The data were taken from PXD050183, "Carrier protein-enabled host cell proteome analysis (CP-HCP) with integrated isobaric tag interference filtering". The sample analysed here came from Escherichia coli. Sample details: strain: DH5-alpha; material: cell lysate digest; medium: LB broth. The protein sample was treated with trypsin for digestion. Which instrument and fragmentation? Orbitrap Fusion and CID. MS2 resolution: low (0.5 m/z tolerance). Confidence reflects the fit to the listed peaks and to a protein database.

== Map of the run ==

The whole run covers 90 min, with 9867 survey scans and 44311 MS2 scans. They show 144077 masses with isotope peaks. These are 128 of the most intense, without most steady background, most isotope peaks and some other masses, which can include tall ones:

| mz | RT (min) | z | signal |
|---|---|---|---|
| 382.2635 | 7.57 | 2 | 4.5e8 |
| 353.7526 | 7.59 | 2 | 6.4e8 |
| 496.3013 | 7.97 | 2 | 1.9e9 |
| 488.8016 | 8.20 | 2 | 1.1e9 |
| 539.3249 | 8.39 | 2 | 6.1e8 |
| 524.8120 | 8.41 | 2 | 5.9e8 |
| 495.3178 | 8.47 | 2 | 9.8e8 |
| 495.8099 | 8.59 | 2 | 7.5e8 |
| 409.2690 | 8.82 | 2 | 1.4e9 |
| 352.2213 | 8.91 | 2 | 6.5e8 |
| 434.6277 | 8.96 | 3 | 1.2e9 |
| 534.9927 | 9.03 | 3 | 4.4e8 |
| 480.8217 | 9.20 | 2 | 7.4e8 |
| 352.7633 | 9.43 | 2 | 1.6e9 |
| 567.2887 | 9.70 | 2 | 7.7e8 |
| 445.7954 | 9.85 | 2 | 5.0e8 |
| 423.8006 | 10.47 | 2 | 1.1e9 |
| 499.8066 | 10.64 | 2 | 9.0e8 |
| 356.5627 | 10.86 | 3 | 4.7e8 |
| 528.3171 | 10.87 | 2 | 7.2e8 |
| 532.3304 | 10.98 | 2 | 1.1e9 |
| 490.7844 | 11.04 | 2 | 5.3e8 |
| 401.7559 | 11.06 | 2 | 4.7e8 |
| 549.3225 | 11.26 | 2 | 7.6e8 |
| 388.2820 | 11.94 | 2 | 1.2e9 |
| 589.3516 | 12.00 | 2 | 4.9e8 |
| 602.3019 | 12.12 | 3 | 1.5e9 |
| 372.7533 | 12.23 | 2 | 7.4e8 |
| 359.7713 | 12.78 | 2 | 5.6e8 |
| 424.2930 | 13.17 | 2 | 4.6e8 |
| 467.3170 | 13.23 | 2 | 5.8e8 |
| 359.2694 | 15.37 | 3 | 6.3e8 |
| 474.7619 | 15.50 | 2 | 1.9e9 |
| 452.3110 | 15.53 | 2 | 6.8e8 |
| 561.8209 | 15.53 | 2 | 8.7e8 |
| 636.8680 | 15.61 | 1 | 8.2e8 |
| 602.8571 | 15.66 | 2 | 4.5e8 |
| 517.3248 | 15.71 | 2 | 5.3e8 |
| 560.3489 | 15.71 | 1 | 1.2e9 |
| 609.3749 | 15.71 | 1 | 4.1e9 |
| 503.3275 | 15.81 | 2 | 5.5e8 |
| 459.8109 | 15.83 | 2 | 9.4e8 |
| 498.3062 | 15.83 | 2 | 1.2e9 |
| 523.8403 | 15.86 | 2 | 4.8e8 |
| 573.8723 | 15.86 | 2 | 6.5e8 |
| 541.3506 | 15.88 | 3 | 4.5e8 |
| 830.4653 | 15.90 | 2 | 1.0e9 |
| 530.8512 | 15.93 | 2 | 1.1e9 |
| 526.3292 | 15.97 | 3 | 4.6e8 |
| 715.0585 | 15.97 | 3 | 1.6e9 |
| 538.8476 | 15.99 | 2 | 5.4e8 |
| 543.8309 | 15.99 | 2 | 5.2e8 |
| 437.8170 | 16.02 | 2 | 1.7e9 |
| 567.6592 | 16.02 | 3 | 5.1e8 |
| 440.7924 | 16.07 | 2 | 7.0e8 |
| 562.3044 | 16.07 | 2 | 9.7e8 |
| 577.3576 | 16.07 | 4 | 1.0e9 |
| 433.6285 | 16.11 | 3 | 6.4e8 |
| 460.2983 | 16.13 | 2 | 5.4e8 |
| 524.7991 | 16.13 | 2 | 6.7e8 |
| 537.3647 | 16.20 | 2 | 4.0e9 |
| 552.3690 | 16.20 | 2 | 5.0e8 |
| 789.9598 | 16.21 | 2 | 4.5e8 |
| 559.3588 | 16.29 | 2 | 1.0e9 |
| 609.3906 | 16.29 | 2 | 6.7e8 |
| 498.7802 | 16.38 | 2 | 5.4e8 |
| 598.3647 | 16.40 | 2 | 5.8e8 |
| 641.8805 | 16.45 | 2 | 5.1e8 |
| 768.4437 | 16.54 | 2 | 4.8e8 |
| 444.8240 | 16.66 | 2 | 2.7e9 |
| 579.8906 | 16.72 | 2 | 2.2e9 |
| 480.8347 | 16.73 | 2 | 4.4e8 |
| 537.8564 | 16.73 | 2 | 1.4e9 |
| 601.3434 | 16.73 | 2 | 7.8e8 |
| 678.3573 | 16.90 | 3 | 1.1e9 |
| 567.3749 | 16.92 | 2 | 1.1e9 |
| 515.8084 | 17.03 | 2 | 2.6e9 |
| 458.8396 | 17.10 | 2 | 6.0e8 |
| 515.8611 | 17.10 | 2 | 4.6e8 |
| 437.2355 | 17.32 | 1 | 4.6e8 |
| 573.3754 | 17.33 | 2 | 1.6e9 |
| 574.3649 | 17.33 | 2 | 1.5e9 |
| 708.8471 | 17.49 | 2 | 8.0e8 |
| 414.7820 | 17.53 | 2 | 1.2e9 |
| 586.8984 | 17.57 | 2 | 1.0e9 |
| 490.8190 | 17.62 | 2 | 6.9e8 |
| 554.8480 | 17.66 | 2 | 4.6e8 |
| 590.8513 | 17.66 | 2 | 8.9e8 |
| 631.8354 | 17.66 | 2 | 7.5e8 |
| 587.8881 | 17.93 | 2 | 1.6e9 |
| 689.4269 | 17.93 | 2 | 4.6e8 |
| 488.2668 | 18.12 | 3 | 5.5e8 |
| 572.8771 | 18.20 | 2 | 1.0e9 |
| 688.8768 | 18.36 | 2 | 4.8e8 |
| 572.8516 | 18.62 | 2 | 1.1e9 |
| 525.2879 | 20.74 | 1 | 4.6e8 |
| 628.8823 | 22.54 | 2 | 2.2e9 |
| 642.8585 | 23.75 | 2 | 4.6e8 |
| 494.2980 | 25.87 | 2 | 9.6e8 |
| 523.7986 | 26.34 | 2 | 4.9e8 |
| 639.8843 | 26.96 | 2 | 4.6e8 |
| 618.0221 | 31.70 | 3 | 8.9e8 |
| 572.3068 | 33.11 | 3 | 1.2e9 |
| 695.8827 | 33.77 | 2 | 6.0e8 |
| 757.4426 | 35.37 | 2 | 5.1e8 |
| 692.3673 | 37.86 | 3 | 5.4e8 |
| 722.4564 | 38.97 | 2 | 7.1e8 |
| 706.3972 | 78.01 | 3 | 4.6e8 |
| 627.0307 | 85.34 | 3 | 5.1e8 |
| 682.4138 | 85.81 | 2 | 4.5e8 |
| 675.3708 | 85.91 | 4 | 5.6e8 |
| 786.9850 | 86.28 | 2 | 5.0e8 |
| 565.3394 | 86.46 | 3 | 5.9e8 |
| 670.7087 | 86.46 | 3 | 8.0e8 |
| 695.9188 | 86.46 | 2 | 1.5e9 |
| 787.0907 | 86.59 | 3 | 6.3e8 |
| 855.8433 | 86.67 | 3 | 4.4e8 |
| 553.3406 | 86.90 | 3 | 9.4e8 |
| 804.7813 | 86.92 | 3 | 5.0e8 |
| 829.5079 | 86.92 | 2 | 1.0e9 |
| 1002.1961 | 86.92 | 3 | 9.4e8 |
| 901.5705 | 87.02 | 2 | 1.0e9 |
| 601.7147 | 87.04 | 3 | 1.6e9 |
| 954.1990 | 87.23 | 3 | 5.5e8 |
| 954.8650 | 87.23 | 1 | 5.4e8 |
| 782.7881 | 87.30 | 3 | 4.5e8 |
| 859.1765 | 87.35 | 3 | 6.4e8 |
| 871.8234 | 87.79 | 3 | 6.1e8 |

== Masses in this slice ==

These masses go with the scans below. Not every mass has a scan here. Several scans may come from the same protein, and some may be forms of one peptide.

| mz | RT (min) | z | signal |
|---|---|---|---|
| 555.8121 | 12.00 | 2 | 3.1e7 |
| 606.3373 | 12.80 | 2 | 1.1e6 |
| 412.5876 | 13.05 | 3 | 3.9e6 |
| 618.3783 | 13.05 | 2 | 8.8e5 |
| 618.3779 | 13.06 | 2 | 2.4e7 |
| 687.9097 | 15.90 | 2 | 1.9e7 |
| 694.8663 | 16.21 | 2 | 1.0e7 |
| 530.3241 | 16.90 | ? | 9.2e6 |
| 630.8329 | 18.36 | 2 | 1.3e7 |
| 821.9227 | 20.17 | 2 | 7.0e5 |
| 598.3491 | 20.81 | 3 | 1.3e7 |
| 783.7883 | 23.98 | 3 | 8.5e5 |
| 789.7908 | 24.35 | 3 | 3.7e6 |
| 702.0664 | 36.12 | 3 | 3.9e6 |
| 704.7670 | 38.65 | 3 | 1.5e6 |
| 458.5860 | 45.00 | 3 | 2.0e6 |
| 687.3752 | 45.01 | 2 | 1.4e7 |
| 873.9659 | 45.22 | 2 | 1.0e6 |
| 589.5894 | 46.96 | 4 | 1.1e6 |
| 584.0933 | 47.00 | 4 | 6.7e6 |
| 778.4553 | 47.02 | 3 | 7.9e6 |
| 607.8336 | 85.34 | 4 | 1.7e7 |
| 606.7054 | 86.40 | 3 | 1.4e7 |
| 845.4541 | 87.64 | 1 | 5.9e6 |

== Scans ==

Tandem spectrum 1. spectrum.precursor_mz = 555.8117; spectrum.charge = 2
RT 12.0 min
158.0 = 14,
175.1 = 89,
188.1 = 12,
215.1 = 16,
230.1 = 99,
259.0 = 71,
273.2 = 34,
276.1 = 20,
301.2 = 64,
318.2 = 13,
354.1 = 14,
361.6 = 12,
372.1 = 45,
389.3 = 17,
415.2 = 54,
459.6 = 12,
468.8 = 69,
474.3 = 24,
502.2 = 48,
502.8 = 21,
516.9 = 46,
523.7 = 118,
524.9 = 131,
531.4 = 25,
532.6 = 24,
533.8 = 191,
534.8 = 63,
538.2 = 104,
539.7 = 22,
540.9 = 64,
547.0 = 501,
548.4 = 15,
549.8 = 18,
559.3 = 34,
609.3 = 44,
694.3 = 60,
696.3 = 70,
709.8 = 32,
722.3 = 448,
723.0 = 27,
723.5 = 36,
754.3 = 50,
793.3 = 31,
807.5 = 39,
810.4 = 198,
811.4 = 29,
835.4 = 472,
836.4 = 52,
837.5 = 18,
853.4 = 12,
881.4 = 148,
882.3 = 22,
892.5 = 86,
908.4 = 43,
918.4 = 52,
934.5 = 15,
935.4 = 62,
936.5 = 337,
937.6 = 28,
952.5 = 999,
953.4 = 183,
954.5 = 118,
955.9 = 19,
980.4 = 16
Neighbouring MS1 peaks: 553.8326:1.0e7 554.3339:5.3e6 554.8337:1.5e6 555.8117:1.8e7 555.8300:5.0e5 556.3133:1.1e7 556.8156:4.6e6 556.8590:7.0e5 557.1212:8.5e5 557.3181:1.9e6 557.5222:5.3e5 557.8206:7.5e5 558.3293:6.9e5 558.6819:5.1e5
Peak assignments:
* 175.1 = y1 +R
* 276.1 = y2 +T
* 609.3 = y5 +GYL
* 696.3 = y6 +S
* 810.4 = y7 +N
* 301.2 = b1 +(+229.16)-A
* 415.2 = b2 +N
* 502.2 = b3 +S
* 559.3 = b4 +G
* 722.3 = b5 +Y
* 835.4 = b6 +L
* 936.5 = b7 +T
* 259.0 = y2-NH3
* 372.1 = y3-NH3
* 793.3 = y7-NH3
* 918.4 = b7-H2O
* 273.2 = a1
* 474.3 = a3
* 694.3 = a5
* 807.5 = a6
* 908.4 = a7
* 547.0 = precursor-H2O^2
* 811.4 = y7 13C
* 836.4 = b6 13C
* 937.6 = b7 13C
Sequence: (+229.16)-ANSGYLTR
Reliability: 99%
Protein: DNA-directed RNA polymerase subunit beta' (rpoC, P0A8T8)

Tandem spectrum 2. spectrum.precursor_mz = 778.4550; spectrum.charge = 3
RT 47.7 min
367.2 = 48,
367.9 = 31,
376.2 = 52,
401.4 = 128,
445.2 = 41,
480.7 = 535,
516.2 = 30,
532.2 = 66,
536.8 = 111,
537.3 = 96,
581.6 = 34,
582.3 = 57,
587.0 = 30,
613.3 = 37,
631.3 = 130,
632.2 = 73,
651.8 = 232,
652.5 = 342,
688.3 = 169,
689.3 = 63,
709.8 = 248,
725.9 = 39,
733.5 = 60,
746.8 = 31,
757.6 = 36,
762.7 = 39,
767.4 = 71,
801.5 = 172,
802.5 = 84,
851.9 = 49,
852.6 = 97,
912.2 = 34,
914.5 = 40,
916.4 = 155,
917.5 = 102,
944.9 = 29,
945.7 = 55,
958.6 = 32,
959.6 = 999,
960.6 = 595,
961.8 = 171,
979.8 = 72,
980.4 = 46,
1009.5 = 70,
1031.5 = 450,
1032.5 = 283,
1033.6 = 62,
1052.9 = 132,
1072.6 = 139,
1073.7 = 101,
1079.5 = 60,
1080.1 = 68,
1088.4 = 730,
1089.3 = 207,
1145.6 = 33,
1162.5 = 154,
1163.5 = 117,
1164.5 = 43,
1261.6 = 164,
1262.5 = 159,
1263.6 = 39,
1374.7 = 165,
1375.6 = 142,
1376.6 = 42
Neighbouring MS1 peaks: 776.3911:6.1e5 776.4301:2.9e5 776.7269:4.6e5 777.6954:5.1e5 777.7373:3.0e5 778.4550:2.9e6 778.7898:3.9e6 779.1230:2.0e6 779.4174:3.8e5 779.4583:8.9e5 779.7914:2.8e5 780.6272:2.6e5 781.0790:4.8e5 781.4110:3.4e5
Peak assignments:
* 376.2 = y1 +K(+229.16)
* 733.5 = y2 +K(+229.16)
* 367.2 = y2^2
* 959.6 = y4 +PE
* 480.7 = y4^2
* 1072.6 = y5 +I
* 536.8 = y5^2
* 651.8 = y7^2 +MV
* 709.8 = y8^2 +D
* 851.9 = y11^2 +GID
* 944.9 = y13^2 +SV
* 980.4 = y14^2 +A
* 445.2 = b3 +(+229.16)-SGA
* 532.2 = b4 +S
* 688.3 = b6 +VG
* 801.5 = b7 +I
* 401.4 = b7^2
* 916.4 = b8 +D
* 1031.5 = b9 +D
* 516.2 = b9^2
* 1162.5 = b10 +M
* 1261.6 = b11 +V
* 1374.7 = b12 +I
* 613.3 = b5-H2O
* 631.3 = b5 or b11^2
* 689.3 = b6 13C
* 802.5 = b7 13C
* 917.5 = b8 13C
* 960.6 = y4 13C
* 1032.5 = b9 13C
* 1073.7 = y5 13C
* 1163.5 = b10 13C
* 1262.5 = b11 13C
* 1375.6 = b12 13C
Sequence: (+229.16)-SGASVGIDDMVIPEK(+229.16)K(+229.16)
Reliability: 99%
Protein: DNA-directed RNA polymerase subunit beta' (rpoC, P0A8T8)

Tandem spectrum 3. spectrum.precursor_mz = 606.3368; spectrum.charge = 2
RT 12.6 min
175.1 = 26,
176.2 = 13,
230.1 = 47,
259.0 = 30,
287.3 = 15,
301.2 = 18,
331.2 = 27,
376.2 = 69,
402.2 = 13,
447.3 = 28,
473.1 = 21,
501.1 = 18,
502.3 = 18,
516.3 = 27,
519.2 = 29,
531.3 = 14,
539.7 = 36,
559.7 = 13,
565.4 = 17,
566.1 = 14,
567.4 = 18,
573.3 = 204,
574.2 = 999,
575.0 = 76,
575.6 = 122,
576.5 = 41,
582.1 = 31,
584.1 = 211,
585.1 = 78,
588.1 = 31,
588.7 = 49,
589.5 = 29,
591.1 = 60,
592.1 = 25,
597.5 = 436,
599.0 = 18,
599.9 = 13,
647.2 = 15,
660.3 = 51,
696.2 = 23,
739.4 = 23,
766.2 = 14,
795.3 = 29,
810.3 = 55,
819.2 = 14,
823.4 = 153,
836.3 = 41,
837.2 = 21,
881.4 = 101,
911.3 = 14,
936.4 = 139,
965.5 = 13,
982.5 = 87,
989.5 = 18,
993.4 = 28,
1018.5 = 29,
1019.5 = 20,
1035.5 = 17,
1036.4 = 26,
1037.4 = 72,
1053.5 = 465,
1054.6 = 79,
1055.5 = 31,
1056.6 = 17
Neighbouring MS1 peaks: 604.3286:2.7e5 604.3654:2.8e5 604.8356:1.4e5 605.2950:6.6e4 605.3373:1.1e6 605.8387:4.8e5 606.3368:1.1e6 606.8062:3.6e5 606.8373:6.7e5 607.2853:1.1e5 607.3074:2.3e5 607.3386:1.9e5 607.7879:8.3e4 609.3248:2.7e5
Relative to scan 1, the neutral mass is about 101.05 Da heavier. Shared peaks include scan 1's y1, y6 and y7. Moved by the same mass: that scan's b2 to 516.3 (b3 here), b4 to 660.3 (b5 here), b5 to 823.4 (b6 here), b6 to 936.4 (b7 here), b7 to 1037.4 (b8 here).
Peak assignments:
* 175.1 = y1 +R
* 696.2 = y6
* 810.3 = y7 +N
* 881.4 = y8 +A
* 331.2 = b1 +(+229.16)-T
* 516.3 = b3 +AN
* 660.3 = b5 +SG
* 823.4 = b6 +Y
* 936.4 = b7 +L
* 1037.4 = b8 +T
* 259.0 = y2-NH3
* 597.5 = precursor-H2O^2
Sequence: (+229.16)-TANSGYLTR
Reliability: 99%
Protein: DNA-directed RNA polymerase subunit beta' (rpoC, P0A8T8)

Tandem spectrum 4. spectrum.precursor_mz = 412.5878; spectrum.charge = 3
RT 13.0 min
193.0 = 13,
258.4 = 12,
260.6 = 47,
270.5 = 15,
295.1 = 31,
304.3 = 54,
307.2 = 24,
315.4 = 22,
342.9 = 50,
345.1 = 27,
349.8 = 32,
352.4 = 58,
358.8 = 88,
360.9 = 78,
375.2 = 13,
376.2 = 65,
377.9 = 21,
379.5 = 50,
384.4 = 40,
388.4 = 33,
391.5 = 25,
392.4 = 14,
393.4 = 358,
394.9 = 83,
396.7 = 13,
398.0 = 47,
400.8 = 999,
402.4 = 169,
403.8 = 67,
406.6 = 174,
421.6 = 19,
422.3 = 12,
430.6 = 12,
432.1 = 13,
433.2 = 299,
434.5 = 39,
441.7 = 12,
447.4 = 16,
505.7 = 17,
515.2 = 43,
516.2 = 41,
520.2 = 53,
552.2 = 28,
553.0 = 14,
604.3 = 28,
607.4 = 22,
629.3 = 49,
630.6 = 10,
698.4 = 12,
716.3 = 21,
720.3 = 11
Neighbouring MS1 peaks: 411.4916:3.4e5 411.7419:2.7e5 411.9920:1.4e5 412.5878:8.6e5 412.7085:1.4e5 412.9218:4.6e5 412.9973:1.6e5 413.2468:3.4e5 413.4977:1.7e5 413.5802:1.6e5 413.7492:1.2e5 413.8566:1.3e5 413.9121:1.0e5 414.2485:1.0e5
Peak assignments:
* 376.2 = y1 +K(+229.16)
* 433.2 = y2 +G
* 520.2 = y3 +S
* 607.4 = y4 +S
* 304.3 = y4^2
* 515.2 = b3 +(+229.16)-SVV
* 629.3 = b4 +N
* 716.3 = b5 +S
* 358.8 = b5^2
* 402.4 = b6^2 +S
* 393.4 = b6-H2O^2
* 406.6 = precursor-H2O^3
Sequence: (+229.16)-SVVNSSGK(+229.16)
Reliability: 98%
Protein: DNA-directed RNA polymerase subunit beta' (rpoC, P0A8T8)

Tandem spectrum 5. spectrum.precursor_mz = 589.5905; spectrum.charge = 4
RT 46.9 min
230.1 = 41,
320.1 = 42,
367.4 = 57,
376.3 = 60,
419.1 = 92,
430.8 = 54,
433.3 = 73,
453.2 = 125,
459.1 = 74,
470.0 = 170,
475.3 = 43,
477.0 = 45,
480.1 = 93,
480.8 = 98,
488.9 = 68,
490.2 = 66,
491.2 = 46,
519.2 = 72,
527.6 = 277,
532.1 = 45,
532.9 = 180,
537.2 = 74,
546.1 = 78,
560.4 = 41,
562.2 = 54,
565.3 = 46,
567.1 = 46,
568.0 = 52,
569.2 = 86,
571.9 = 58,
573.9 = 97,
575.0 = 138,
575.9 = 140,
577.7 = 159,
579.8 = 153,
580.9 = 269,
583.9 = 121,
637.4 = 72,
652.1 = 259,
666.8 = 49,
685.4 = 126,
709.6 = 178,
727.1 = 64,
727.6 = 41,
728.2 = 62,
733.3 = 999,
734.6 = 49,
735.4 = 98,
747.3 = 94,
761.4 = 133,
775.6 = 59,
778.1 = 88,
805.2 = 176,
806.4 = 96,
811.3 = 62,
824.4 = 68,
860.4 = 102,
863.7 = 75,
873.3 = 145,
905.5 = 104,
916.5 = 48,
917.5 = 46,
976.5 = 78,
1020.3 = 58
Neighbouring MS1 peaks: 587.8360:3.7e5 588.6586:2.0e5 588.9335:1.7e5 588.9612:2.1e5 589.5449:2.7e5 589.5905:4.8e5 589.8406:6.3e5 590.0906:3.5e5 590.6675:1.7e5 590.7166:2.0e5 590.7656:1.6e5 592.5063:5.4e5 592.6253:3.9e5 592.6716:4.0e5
Relative to scan 2, this peptide measures about 21.99 Da heavier. The peaks in common include scan 2's y1, y2, y7^2 and y8^2. Moved by the same mass, divided by the ion's charge: scan 2's b9^2 to 527.6.
Peak assignments:
* 376.3 = y1 +K(+229.16)
* 733.3 = y2 +K(+229.16)
* 652.1 = y7^2
* 709.6 = y8^2 +D
* 778.1 = y9^2 +D(+21.98)
* 575.9 = y11^3 +GI
* 1020.3 = y15^2
* 470.0 = b8^2
* 527.6 = b9^2 +D
* 747.3 = b13^2
* 583.9 = b10-H2O^2
Sequence: (+229.16)-SGASVGIDDMVIPEK(+229.16)K(+229.16) plus a sodium ion in place of a proton (+21.982 Da), site not determined
Reliability: 90%
Protein: DNA-directed RNA polymerase subunit beta' (rpoC, P0A8T8)

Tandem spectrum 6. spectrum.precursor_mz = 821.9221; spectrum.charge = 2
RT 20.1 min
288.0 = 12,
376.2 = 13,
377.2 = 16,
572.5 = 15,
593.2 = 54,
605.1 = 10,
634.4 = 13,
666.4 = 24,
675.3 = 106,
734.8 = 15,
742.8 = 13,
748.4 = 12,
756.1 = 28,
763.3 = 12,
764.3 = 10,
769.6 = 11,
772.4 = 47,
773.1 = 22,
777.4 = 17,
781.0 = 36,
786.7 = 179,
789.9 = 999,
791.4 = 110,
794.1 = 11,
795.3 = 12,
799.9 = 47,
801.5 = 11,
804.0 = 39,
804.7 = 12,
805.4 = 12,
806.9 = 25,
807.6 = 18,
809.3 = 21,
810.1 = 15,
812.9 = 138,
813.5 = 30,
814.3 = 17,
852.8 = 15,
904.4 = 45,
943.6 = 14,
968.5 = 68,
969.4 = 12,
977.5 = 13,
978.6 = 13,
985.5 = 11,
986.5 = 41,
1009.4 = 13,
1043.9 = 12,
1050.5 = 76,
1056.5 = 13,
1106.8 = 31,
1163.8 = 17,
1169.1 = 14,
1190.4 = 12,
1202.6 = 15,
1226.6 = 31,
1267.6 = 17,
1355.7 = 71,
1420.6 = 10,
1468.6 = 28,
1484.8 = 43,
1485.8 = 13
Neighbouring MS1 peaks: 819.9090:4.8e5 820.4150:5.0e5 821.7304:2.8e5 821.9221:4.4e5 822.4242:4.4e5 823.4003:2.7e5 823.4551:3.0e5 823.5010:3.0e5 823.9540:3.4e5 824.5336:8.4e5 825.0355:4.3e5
Peak assignments:
* 675.3 = y6
* 1050.5 = y9 +M(+15.99)ID
* 593.2 = b3 +(+229.16)-FTD
* 968.5 = b6 +M(+15.99)ID
* 1468.6 = b11
* 772.4 = y7-H2O
* 1226.6 = a9
* 812.9 = precursor-H2O^2
* 969.4 = b6 13C
Sequence: (+229.16)-FTDM(+15.99)IDGQTITR
Reliability: 85%
Protein: DNA-directed RNA polymerase subunit beta' (rpoC, P0A8T8)

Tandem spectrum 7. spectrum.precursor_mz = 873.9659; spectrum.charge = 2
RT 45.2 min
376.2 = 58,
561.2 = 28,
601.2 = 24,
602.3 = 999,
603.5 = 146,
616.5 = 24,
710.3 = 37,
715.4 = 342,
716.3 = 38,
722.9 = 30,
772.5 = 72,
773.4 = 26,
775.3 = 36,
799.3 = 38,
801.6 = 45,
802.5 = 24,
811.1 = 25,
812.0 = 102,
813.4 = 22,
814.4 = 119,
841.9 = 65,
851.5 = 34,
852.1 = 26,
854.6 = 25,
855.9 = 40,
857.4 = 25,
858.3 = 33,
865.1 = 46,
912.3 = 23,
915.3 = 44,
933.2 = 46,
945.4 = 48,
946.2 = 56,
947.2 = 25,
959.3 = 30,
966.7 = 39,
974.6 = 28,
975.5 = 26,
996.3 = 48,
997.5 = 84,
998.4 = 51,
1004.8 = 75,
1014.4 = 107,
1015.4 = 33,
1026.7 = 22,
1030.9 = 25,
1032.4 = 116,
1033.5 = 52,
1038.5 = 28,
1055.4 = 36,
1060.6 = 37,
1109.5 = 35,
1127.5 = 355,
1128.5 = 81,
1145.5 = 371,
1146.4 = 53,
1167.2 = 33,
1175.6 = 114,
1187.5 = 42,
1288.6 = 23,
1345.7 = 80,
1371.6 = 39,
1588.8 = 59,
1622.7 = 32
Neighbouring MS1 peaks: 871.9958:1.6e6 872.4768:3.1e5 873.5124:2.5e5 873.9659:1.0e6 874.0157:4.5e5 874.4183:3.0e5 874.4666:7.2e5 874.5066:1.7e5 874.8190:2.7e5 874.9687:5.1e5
Peak assignments:
* 376.2 = y1 +K(+229.16)
* 602.3 = y3 +PE
* 715.4 = y4 +I
* 814.4 = y5 +V
* 945.4 = y6 +M
* 1060.6 = y7 +D
* 1175.6 = y8 +D
* 1288.6 = y9 +I
* 1345.7 = y10 +G
* 722.9 = y11^2 +V
* 933.2 = b10
* 1032.4 = b11 +V
* 1145.5 = b12 +I
* 1371.6 = b14 +PE
* 915.3 = b10-H2O
* 1014.4 = b11-H2O
* 1127.5 = b12-H2O
* 865.1 = precursor-H2O^2
* 603.5 = y3 13C
* 716.3 = y4 13C
* 1015.4 = b11-H2O 13C
* 1033.5 = b11 13C
* 1128.5 = b12-H2O 13C
* 1146.4 = b12 13C
Sequence: SGASVGIDDMVIPEK(+229.16)
Reliability: 99%
Protein: DNA-directed RNA polymerase subunit beta' (rpoC, P0A8T8)

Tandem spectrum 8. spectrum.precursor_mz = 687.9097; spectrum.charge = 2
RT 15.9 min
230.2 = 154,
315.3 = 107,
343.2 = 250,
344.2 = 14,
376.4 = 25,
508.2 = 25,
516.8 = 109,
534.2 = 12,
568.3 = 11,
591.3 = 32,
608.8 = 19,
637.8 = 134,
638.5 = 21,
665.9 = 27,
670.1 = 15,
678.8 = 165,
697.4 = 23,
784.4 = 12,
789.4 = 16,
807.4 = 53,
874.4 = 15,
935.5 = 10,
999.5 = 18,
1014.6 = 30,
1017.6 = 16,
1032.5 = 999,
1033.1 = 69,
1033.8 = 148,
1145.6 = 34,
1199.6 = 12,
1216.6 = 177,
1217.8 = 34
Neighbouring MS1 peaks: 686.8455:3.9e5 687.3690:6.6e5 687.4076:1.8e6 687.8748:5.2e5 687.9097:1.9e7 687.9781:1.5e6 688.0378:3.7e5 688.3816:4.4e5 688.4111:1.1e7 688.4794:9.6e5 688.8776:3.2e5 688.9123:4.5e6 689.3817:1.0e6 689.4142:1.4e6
Peak assignments:
* 376.4 = y1 +K(+229.16)
* 534.2 = y3 +GT
* 591.3 = y4 +G
* 807.4 = y6 +ES
* 1032.5 = y8 +PQ
* 516.8 = y8^2
* 343.2 = b1 +(+229.16)-I
* 697.4 = b4 +PQE
* 784.4 = b5 +S
* 999.5 = b8 +GGT
* 789.4 = y6-H2O
* 1014.6 = y8-H2O
* 315.3 = a1
* 678.8 = precursor-H2O^2
Sequence: (+229.16)-IPQESGGTK(+229.16)
Reliability: 99%
Protein: DNA-directed RNA polymerase subunit beta' (rpoC, P0A8T8)

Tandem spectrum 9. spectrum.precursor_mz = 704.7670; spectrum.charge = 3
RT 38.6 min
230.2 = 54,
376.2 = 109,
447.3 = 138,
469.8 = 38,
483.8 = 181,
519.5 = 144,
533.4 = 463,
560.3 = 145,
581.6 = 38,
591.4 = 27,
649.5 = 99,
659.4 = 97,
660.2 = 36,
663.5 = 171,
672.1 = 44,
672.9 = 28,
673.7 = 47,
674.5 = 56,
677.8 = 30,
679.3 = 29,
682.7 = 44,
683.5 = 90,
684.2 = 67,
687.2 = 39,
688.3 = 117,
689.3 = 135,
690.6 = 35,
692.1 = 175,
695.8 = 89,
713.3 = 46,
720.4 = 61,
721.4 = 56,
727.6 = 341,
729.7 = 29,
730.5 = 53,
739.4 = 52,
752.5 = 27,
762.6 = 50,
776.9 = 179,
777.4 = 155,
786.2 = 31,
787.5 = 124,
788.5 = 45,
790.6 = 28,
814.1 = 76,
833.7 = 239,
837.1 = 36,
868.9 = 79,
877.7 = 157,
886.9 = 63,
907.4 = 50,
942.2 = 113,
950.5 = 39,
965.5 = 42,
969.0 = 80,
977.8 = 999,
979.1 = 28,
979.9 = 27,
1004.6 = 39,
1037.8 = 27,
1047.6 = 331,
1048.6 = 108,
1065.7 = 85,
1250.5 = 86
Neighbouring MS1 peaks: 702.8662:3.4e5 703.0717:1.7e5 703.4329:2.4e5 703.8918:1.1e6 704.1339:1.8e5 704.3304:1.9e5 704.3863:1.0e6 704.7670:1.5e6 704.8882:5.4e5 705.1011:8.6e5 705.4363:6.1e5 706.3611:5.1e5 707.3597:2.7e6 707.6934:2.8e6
Peak assignments:
* 376.2 = y1 +K(+229.16)
* 447.3 = y2 +A
* 560.3 = y3 +L
* 659.4 = y4 +V
* 730.5 = y5 +A
* 787.5 = y6 +G
* 950.5 = y7 +Y
* 1047.6 = y8 +P
* 752.5 = y10^2 +K(+229.16)V
* 877.7 = y12^2 +SY
* 483.8 = b4^2
* 1065.7 = b5 +V
* 533.4 = b5^2
* 663.5 = b7^2 +PY
* 692.1 = b8^2 +G
* 727.6 = b9^2 +A
* 776.9 = b10^2 +V
* 833.7 = b11^2 +L
* 591.4 = b3-H2O
* 660.2 = y4 13C
* 788.5 = y6 13C
Sequence: (+229.16)-ESYK(+229.16)VPYGAVLAK(+229.16)
Reliability: 99%
Protein: DNA-directed RNA polymerase subunit beta' (rpoC, P0A8T8)

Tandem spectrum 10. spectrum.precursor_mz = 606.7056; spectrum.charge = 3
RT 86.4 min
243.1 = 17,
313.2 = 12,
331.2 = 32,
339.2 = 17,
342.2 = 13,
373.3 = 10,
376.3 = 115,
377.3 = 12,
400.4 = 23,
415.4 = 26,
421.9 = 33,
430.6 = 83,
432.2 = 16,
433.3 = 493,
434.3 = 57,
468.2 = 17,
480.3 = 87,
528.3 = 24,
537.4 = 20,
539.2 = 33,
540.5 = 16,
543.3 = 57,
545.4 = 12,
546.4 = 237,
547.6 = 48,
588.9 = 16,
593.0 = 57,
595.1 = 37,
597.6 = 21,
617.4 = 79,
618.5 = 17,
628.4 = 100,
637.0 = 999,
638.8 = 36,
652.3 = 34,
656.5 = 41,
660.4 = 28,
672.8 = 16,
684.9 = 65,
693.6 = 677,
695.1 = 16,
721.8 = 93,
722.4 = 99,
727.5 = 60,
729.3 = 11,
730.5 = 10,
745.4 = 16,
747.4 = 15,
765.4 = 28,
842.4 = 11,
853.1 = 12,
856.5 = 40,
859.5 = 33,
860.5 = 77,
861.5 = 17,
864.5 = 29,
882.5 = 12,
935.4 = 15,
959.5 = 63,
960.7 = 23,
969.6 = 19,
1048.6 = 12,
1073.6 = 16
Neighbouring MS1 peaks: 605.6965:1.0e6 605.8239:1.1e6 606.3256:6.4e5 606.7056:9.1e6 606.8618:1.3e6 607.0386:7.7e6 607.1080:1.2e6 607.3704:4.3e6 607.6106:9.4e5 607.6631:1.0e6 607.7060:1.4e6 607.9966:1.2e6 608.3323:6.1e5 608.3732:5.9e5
Peak assignments:
* 376.3 = y1 +K(+229.16)
* 433.3 = y2 +G
* 546.4 = y3 +L
* 617.4 = y4 +A
* 859.5 = y6 +NQ
* 400.4 = b2 +(+229.16)-GL
* 660.4 = b4 +PY
* 860.5 = b6 +SI
* 959.5 = b7 +V
* 1073.6 = b8 +N
* 537.4 = b8^2
* 637.0 = b10^2 +QA
* 693.6 = b11^2 +L
* 722.4 = b12^2 +G
* 727.5 = y5-H2O
* 430.6 = y6^2 or b6^2
* 377.3 = y1 13C
* 434.3 = y2 13C
* 618.5 = y4 13C
* 861.5 = b6 13C
* 960.7 = b7 13C
Sequence: (+229.16)-GLPYSIVNQALGK(+229.16)
Reliability: 99%
Protein: DNA-directed RNA polymerase subunit beta' (rpoC, P0A8T8)

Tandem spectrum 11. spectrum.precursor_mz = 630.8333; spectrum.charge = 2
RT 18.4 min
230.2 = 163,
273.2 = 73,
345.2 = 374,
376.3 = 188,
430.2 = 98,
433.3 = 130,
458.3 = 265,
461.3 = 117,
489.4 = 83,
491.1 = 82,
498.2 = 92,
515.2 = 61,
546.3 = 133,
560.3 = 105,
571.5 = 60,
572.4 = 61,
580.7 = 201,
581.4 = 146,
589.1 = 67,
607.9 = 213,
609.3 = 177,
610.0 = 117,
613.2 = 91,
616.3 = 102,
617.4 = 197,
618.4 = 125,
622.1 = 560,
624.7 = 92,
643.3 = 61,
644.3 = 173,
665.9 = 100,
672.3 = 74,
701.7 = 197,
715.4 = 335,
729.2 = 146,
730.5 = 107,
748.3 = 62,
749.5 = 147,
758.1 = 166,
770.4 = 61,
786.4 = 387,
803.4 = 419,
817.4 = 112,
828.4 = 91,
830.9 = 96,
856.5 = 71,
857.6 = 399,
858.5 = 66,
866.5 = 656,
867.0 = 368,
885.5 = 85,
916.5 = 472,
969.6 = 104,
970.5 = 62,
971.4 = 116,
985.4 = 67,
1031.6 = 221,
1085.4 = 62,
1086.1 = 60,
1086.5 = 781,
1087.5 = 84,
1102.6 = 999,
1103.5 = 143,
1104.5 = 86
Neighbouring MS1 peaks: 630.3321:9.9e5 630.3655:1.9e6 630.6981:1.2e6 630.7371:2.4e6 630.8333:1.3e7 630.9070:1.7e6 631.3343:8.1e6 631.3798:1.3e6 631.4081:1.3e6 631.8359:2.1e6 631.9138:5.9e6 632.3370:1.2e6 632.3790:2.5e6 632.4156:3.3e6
Peak assignments:
* 546.3 = y5
* 617.4 = y6 +A
* 803.4 = y7 +W
* 916.5 = y8 +I
* 345.2 = b1 +(+229.16)-D
* 458.3 = b2 +I
* 644.3 = b3 +W
* 715.4 = b4 +A
* 786.4 = b5 +A
* 857.6 = b6 +A
* 971.4 = b7 +N
* 1086.5 = b8 +D
* 273.2 = y2-NH3
* 430.2 = a2
* 616.3 = a3
* 622.1 = precursor-H2O^2
* 858.5 = b6 13C
* 1087.5 = b8 13C
Sequence: (+229.16)-DIWAAANDR
Reliability: 99%
Protein: DNA-directed RNA polymerase subunit beta' (rpoC, P0A8T8)

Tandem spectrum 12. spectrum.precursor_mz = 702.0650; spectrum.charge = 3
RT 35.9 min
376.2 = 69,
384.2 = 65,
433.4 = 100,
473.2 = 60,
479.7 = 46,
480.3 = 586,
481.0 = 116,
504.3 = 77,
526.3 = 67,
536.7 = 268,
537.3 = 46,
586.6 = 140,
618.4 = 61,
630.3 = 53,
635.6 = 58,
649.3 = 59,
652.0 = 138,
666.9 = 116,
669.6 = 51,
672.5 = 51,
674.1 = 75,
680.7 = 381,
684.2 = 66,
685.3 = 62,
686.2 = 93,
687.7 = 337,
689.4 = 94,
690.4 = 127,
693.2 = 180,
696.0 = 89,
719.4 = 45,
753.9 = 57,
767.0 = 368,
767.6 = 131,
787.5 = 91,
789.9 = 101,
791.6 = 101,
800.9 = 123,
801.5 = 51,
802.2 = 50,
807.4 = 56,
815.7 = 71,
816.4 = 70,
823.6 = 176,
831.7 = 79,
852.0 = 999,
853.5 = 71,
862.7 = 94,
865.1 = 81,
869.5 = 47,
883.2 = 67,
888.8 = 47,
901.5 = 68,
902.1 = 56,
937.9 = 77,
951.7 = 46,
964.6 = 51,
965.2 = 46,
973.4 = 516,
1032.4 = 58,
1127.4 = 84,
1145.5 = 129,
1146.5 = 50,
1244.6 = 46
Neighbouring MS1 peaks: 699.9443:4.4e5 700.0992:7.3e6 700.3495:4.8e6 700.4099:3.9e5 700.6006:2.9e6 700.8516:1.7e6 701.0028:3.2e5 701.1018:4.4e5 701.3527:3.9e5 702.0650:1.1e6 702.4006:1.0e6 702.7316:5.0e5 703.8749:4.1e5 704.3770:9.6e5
Relative to scan 2, this peptide measures about 229.17 Da lighter. The peaks in common include that scan's y4^2, y7^2 and y11^2. Shifted by that mass: that scan's b8 to 687.7, b12 to 1145.5.
Peak assignments:
* 862.7 = y3 +EK(+229.16)K(+229.16)
* 480.3 = y4^2 +P
* 586.6 = y6^2 +VI
* 652.0 = y7^2 +M
* 767.0 = y9^2 +DD
* 823.6 = y10^2 +I
* 852.0 = y11^2 +G
* 687.7 = b8
* 1145.5 = b12
* 686.2 = b14^2 +PE
* 865.1 = b15^2 +K(+229.16)
* 384.2 = b5-H2O
* 1146.5 = b12 13C
Sequence: SGASVGIDDMVIPEK(+229.16)K(+229.16)
Reliability: 99%
Protein: DNA-directed RNA polymerase subunit beta' (rpoC, P0A8T8)

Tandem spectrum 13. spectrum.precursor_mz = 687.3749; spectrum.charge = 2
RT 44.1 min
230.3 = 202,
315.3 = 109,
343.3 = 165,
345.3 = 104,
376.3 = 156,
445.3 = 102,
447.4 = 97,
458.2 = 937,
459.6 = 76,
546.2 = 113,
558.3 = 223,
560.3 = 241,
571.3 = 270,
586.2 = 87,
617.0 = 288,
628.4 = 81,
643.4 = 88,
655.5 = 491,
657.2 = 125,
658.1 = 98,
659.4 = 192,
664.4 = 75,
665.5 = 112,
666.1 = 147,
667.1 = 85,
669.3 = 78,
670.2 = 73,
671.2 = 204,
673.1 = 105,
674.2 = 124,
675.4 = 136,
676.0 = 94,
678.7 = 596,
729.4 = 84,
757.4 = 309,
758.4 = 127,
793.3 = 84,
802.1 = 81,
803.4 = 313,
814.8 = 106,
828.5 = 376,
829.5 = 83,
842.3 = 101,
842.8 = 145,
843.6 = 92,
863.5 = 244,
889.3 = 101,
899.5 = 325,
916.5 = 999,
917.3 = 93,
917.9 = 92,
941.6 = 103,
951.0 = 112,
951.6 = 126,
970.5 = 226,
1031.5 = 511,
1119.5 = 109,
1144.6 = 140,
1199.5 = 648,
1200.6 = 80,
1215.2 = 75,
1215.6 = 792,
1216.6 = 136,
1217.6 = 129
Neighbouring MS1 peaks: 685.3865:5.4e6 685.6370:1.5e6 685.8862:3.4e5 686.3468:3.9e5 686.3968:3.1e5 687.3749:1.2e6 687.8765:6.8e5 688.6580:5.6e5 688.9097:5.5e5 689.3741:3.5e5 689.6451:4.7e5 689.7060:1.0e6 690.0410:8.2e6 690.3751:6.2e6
Relative to scan 11, this peptide measures about 113.08 Da heavier. Shared peaks include that scan's y5, y7 and y8. Shifted by that mass: that scan's b1 to 458.2 (b2 here), b2 to 571.3 (b3 here), b3 to 757.4 (b4 here), b4 to 828.5 (b5 here), b5 to 899.5 (b6 here).
Peak assignments:
* 546.2 = y5
* 803.4 = y7 +WA
* 916.5 = y8 +I
* 1031.5 = y9 +D
* 343.3 = b1 +(+229.16)-I
* 458.2 = b2 +D
* 571.3 = b3 +I
* 757.4 = b4 +W
* 828.5 = b5 +A
* 899.5 = b6 +A
* 970.5 = b7 +A
* 1199.5 = b9 +ND
* 315.3 = a1
* 729.4 = a4
* 678.7 = precursor-H2O^2
* 758.4 = b4 13C
* 829.5 = b5 13C
* 917.3 = y8 13C
* 1200.6 = b9 13C
Sequence: (+229.16)-IDIWAAANDR
Reliability: 99%
Protein: DNA-directed RNA polymerase subunit beta' (rpoC, P0A8T8)

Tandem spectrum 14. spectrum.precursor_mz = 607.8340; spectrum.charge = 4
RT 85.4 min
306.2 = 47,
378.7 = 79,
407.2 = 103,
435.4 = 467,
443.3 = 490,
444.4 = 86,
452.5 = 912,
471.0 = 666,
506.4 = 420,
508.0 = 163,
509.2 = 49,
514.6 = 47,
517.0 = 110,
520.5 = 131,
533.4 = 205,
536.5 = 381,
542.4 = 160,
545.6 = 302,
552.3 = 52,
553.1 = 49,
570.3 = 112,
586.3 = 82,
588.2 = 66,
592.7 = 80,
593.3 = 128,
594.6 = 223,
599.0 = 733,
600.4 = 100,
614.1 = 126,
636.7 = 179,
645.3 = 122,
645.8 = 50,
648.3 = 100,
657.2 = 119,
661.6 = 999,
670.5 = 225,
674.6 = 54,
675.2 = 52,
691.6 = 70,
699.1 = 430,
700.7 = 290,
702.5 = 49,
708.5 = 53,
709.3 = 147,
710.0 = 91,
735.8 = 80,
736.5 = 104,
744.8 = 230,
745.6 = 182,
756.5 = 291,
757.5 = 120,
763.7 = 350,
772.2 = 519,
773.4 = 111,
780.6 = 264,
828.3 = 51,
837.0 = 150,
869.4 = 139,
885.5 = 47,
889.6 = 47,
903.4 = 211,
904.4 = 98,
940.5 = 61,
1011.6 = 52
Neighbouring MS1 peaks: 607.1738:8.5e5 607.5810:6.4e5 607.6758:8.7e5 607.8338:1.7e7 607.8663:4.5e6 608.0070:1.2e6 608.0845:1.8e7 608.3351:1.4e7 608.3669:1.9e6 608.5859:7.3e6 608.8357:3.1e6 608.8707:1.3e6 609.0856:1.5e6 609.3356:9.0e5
Peak assignments:
* 306.2 = y2 +MR
* 407.2 = y3 +T
* 520.5 = y4 +L
* 648.3 = y5 +Q
* 903.4 = y8 +PGT
* 452.5 = y8^2
* 517.0 = y9^2 +E
* 545.6 = y10^2 +G
* 645.3 = y12^2 +SI
* 709.3 = y13^2 +Q
* 744.8 = y14^2 +A
* 780.6 = y15^2 +A
* 837.0 = y16^2 +I
* 600.4 = b4
* 657.2 = b5 +G
* 756.5 = b6 +V
* 869.4 = b7 +I
* 435.4 = b7^2
* 940.5 = b8 +A
* 471.0 = b8^2
* 614.1 = b11^2 +AQS
* 670.5 = b12^2 +I
* 699.1 = b13^2 +G
* 763.7 = b14^2 +E
* 885.5 = y8-H2O
* 661.6 = b12-H2O^2
* 757.5 = b6 13C
* 904.4 = y8 13C
Sequence: (+229.16)-GEAIGVIAAQSIGEPGTQLTMR
Reliability: 99%
Protein: DNA-directed RNA polymerase subunit beta' (rpoC, P0A8T8)

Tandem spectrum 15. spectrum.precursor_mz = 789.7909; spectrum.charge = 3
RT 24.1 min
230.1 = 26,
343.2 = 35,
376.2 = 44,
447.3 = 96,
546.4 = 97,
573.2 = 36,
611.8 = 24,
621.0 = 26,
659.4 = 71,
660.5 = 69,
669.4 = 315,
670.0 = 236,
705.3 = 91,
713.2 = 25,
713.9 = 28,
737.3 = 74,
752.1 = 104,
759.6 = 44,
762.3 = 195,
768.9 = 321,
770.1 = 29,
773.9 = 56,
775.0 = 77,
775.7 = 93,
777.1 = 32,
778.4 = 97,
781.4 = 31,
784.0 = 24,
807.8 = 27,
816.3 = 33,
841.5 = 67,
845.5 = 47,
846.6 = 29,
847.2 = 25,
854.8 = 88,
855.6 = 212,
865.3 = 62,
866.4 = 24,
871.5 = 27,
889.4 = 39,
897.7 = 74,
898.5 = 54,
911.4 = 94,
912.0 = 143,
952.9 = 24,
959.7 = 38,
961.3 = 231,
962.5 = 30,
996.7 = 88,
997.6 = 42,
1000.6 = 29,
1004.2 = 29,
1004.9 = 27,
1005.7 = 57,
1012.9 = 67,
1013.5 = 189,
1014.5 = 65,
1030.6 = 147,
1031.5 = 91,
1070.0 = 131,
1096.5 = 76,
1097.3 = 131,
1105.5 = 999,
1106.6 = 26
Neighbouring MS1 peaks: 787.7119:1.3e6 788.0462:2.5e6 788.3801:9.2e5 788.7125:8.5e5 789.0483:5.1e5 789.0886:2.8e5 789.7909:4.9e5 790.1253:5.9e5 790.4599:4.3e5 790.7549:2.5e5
Peak assignments:
* 376.2 = y1 +K(+229.16)
* 447.3 = y2 +A
* 546.4 = y3 +V
* 659.4 = y4 +L
* 845.5 = y6 +GE
* 959.7 = y7 +N
* 1030.6 = y8 +A
* 752.1 = y10^2 +K(+229.16)D
* 343.2 = b1 +(+229.16)-I
* 865.3 = b5
* 669.4 = b7^2 +K(+229.16)D
* 705.3 = b8^2 +A
* 762.3 = b9^2 +N
* 854.8 = b11^2 +GE
* 911.4 = b12^2 +L
* 961.3 = b13^2 +V
* 996.7 = b14^2 +A
* 1013.5 = y14^2 or y8-NH3
* 846.6 = y6 13C
* 866.4 = b5 13C
* 1031.5 = y8 13C
Sequence: (+229.16)-ITEYEK(+229.16)DANGELVAK(+229.16)
Reliability: 99%
Protein: DNA-directed RNA polymerase subunit beta' (rpoC, P0A8T8)

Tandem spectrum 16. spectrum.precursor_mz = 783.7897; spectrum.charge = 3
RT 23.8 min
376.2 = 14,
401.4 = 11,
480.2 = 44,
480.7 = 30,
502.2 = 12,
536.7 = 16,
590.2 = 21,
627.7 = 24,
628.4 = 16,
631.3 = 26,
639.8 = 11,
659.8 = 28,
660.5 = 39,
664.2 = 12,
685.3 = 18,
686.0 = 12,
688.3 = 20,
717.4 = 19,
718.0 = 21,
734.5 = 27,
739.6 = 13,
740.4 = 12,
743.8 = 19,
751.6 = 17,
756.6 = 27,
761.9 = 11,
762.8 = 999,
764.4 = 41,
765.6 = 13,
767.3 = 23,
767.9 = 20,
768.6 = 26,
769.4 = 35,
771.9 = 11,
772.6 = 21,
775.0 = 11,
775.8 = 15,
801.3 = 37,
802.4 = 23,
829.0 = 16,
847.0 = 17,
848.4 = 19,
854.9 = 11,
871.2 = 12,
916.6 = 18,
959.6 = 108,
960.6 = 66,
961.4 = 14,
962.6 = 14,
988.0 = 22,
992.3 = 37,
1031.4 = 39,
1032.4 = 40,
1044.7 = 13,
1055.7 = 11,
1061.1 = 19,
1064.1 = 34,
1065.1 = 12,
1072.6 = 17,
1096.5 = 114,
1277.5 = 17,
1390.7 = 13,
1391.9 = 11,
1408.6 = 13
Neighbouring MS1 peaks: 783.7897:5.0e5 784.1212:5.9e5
Against scan 2, the neutral mass is about 16.00 Da heavier. Recurring here: scan 2's b7, b9 and y4. Moved by the same mass, divided by the ion's charge: that scan's y7^2 to 659.8.
Peak assignments:
* 959.6 = y4
* 659.8 = y7^2 +M(+15.99)VI
* 631.3 = b5
* 801.3 = b7 +GI
* 1031.4 = b9 +DD
* 802.4 = b7 13C
* 960.6 = y4 13C
Sequence: (+229.16)-SGASVGIDDM(+15.99)VIPEK(+229.16)K(+229.16)
Reliability: 90%
Protein: DNA-directed RNA polymerase subunit beta' (rpoC, P0A8T8)

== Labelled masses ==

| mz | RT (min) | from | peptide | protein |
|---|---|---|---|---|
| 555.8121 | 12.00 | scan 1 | (+229.16)-ANSGYLTR | rpoC |
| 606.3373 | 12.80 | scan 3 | (+229.16)-TANSGYLTR | rpoC |
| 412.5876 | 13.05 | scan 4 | (+229.16)-SVVNSSGK(+229.16) | rpoC |
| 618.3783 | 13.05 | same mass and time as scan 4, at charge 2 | (+229.16)-SVVNSSGK(+229.16) | rpoC |
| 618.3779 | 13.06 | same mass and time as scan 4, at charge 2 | (+229.16)-SVVNSSGK(+229.16) | rpoC |
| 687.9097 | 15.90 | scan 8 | (+229.16)-IPQESGGTK(+229.16) | rpoC |
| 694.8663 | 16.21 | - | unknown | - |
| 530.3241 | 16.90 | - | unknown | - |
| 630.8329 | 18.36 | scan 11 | (+229.16)-DIWAAANDR | rpoC |
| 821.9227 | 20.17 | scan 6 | (+229.16)-FTDM(+15.99)IDGQTITR | rpoC |
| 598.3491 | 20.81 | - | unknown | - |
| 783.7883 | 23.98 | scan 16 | (+229.16)-SGASVGIDDM(+15.99)VIPEK(+229.16)K(+229.16) | rpoC |
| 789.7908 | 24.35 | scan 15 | (+229.16)-ITEYEK(+229.16)DANGELVAK(+229.16) | rpoC |
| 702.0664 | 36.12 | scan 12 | SGASVGIDDMVIPEK(+229.16)K(+229.16) | rpoC |
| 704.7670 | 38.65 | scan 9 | (+229.16)-ESYK(+229.16)VPYGAVLAK(+229.16) | rpoC |
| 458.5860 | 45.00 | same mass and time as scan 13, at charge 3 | (+229.16)-IDIWAAANDR | rpoC |
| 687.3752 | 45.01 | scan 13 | (+229.16)-IDIWAAANDR | rpoC |
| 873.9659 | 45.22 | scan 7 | SGASVGIDDMVIPEK(+229.16) | rpoC |
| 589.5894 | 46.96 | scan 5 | (+229.16)-SGASVGIDDMVIPEK(+229.16)K(+229.16) with a sodium ion in place of a proton (+21.982 Da); the site is not settled | rpoC |
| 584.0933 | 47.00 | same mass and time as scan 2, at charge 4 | (+229.16)-SGASVGIDDMVIPEK(+229.16)K(+229.16) | rpoC |
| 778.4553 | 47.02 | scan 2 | (+229.16)-SGASVGIDDMVIPEK(+229.16)K(+229.16) | rpoC |
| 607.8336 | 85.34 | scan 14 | (+229.16)-GEAIGVIAAQSIGEPGTQLTMR | rpoC |
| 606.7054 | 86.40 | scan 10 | (+229.16)-GLPYSIVNQALGK(+229.16) | rpoC |
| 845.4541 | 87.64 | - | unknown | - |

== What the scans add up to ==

- Scans 1, 2, 3, 4, 5, 6, 7, 8, 9, 10, 11, 12, 13, 14, 15 and 16: 13 peptides of DNA-directed RNA polymerase subunit beta' (rpoC, P0A8T8). These scans cover residues 552-566, 586-598, 635-650, 683-692, 790-798, 912-933, 965-972, 993-1005, 1037-1048 and 1124-1132 of its 1407 residues.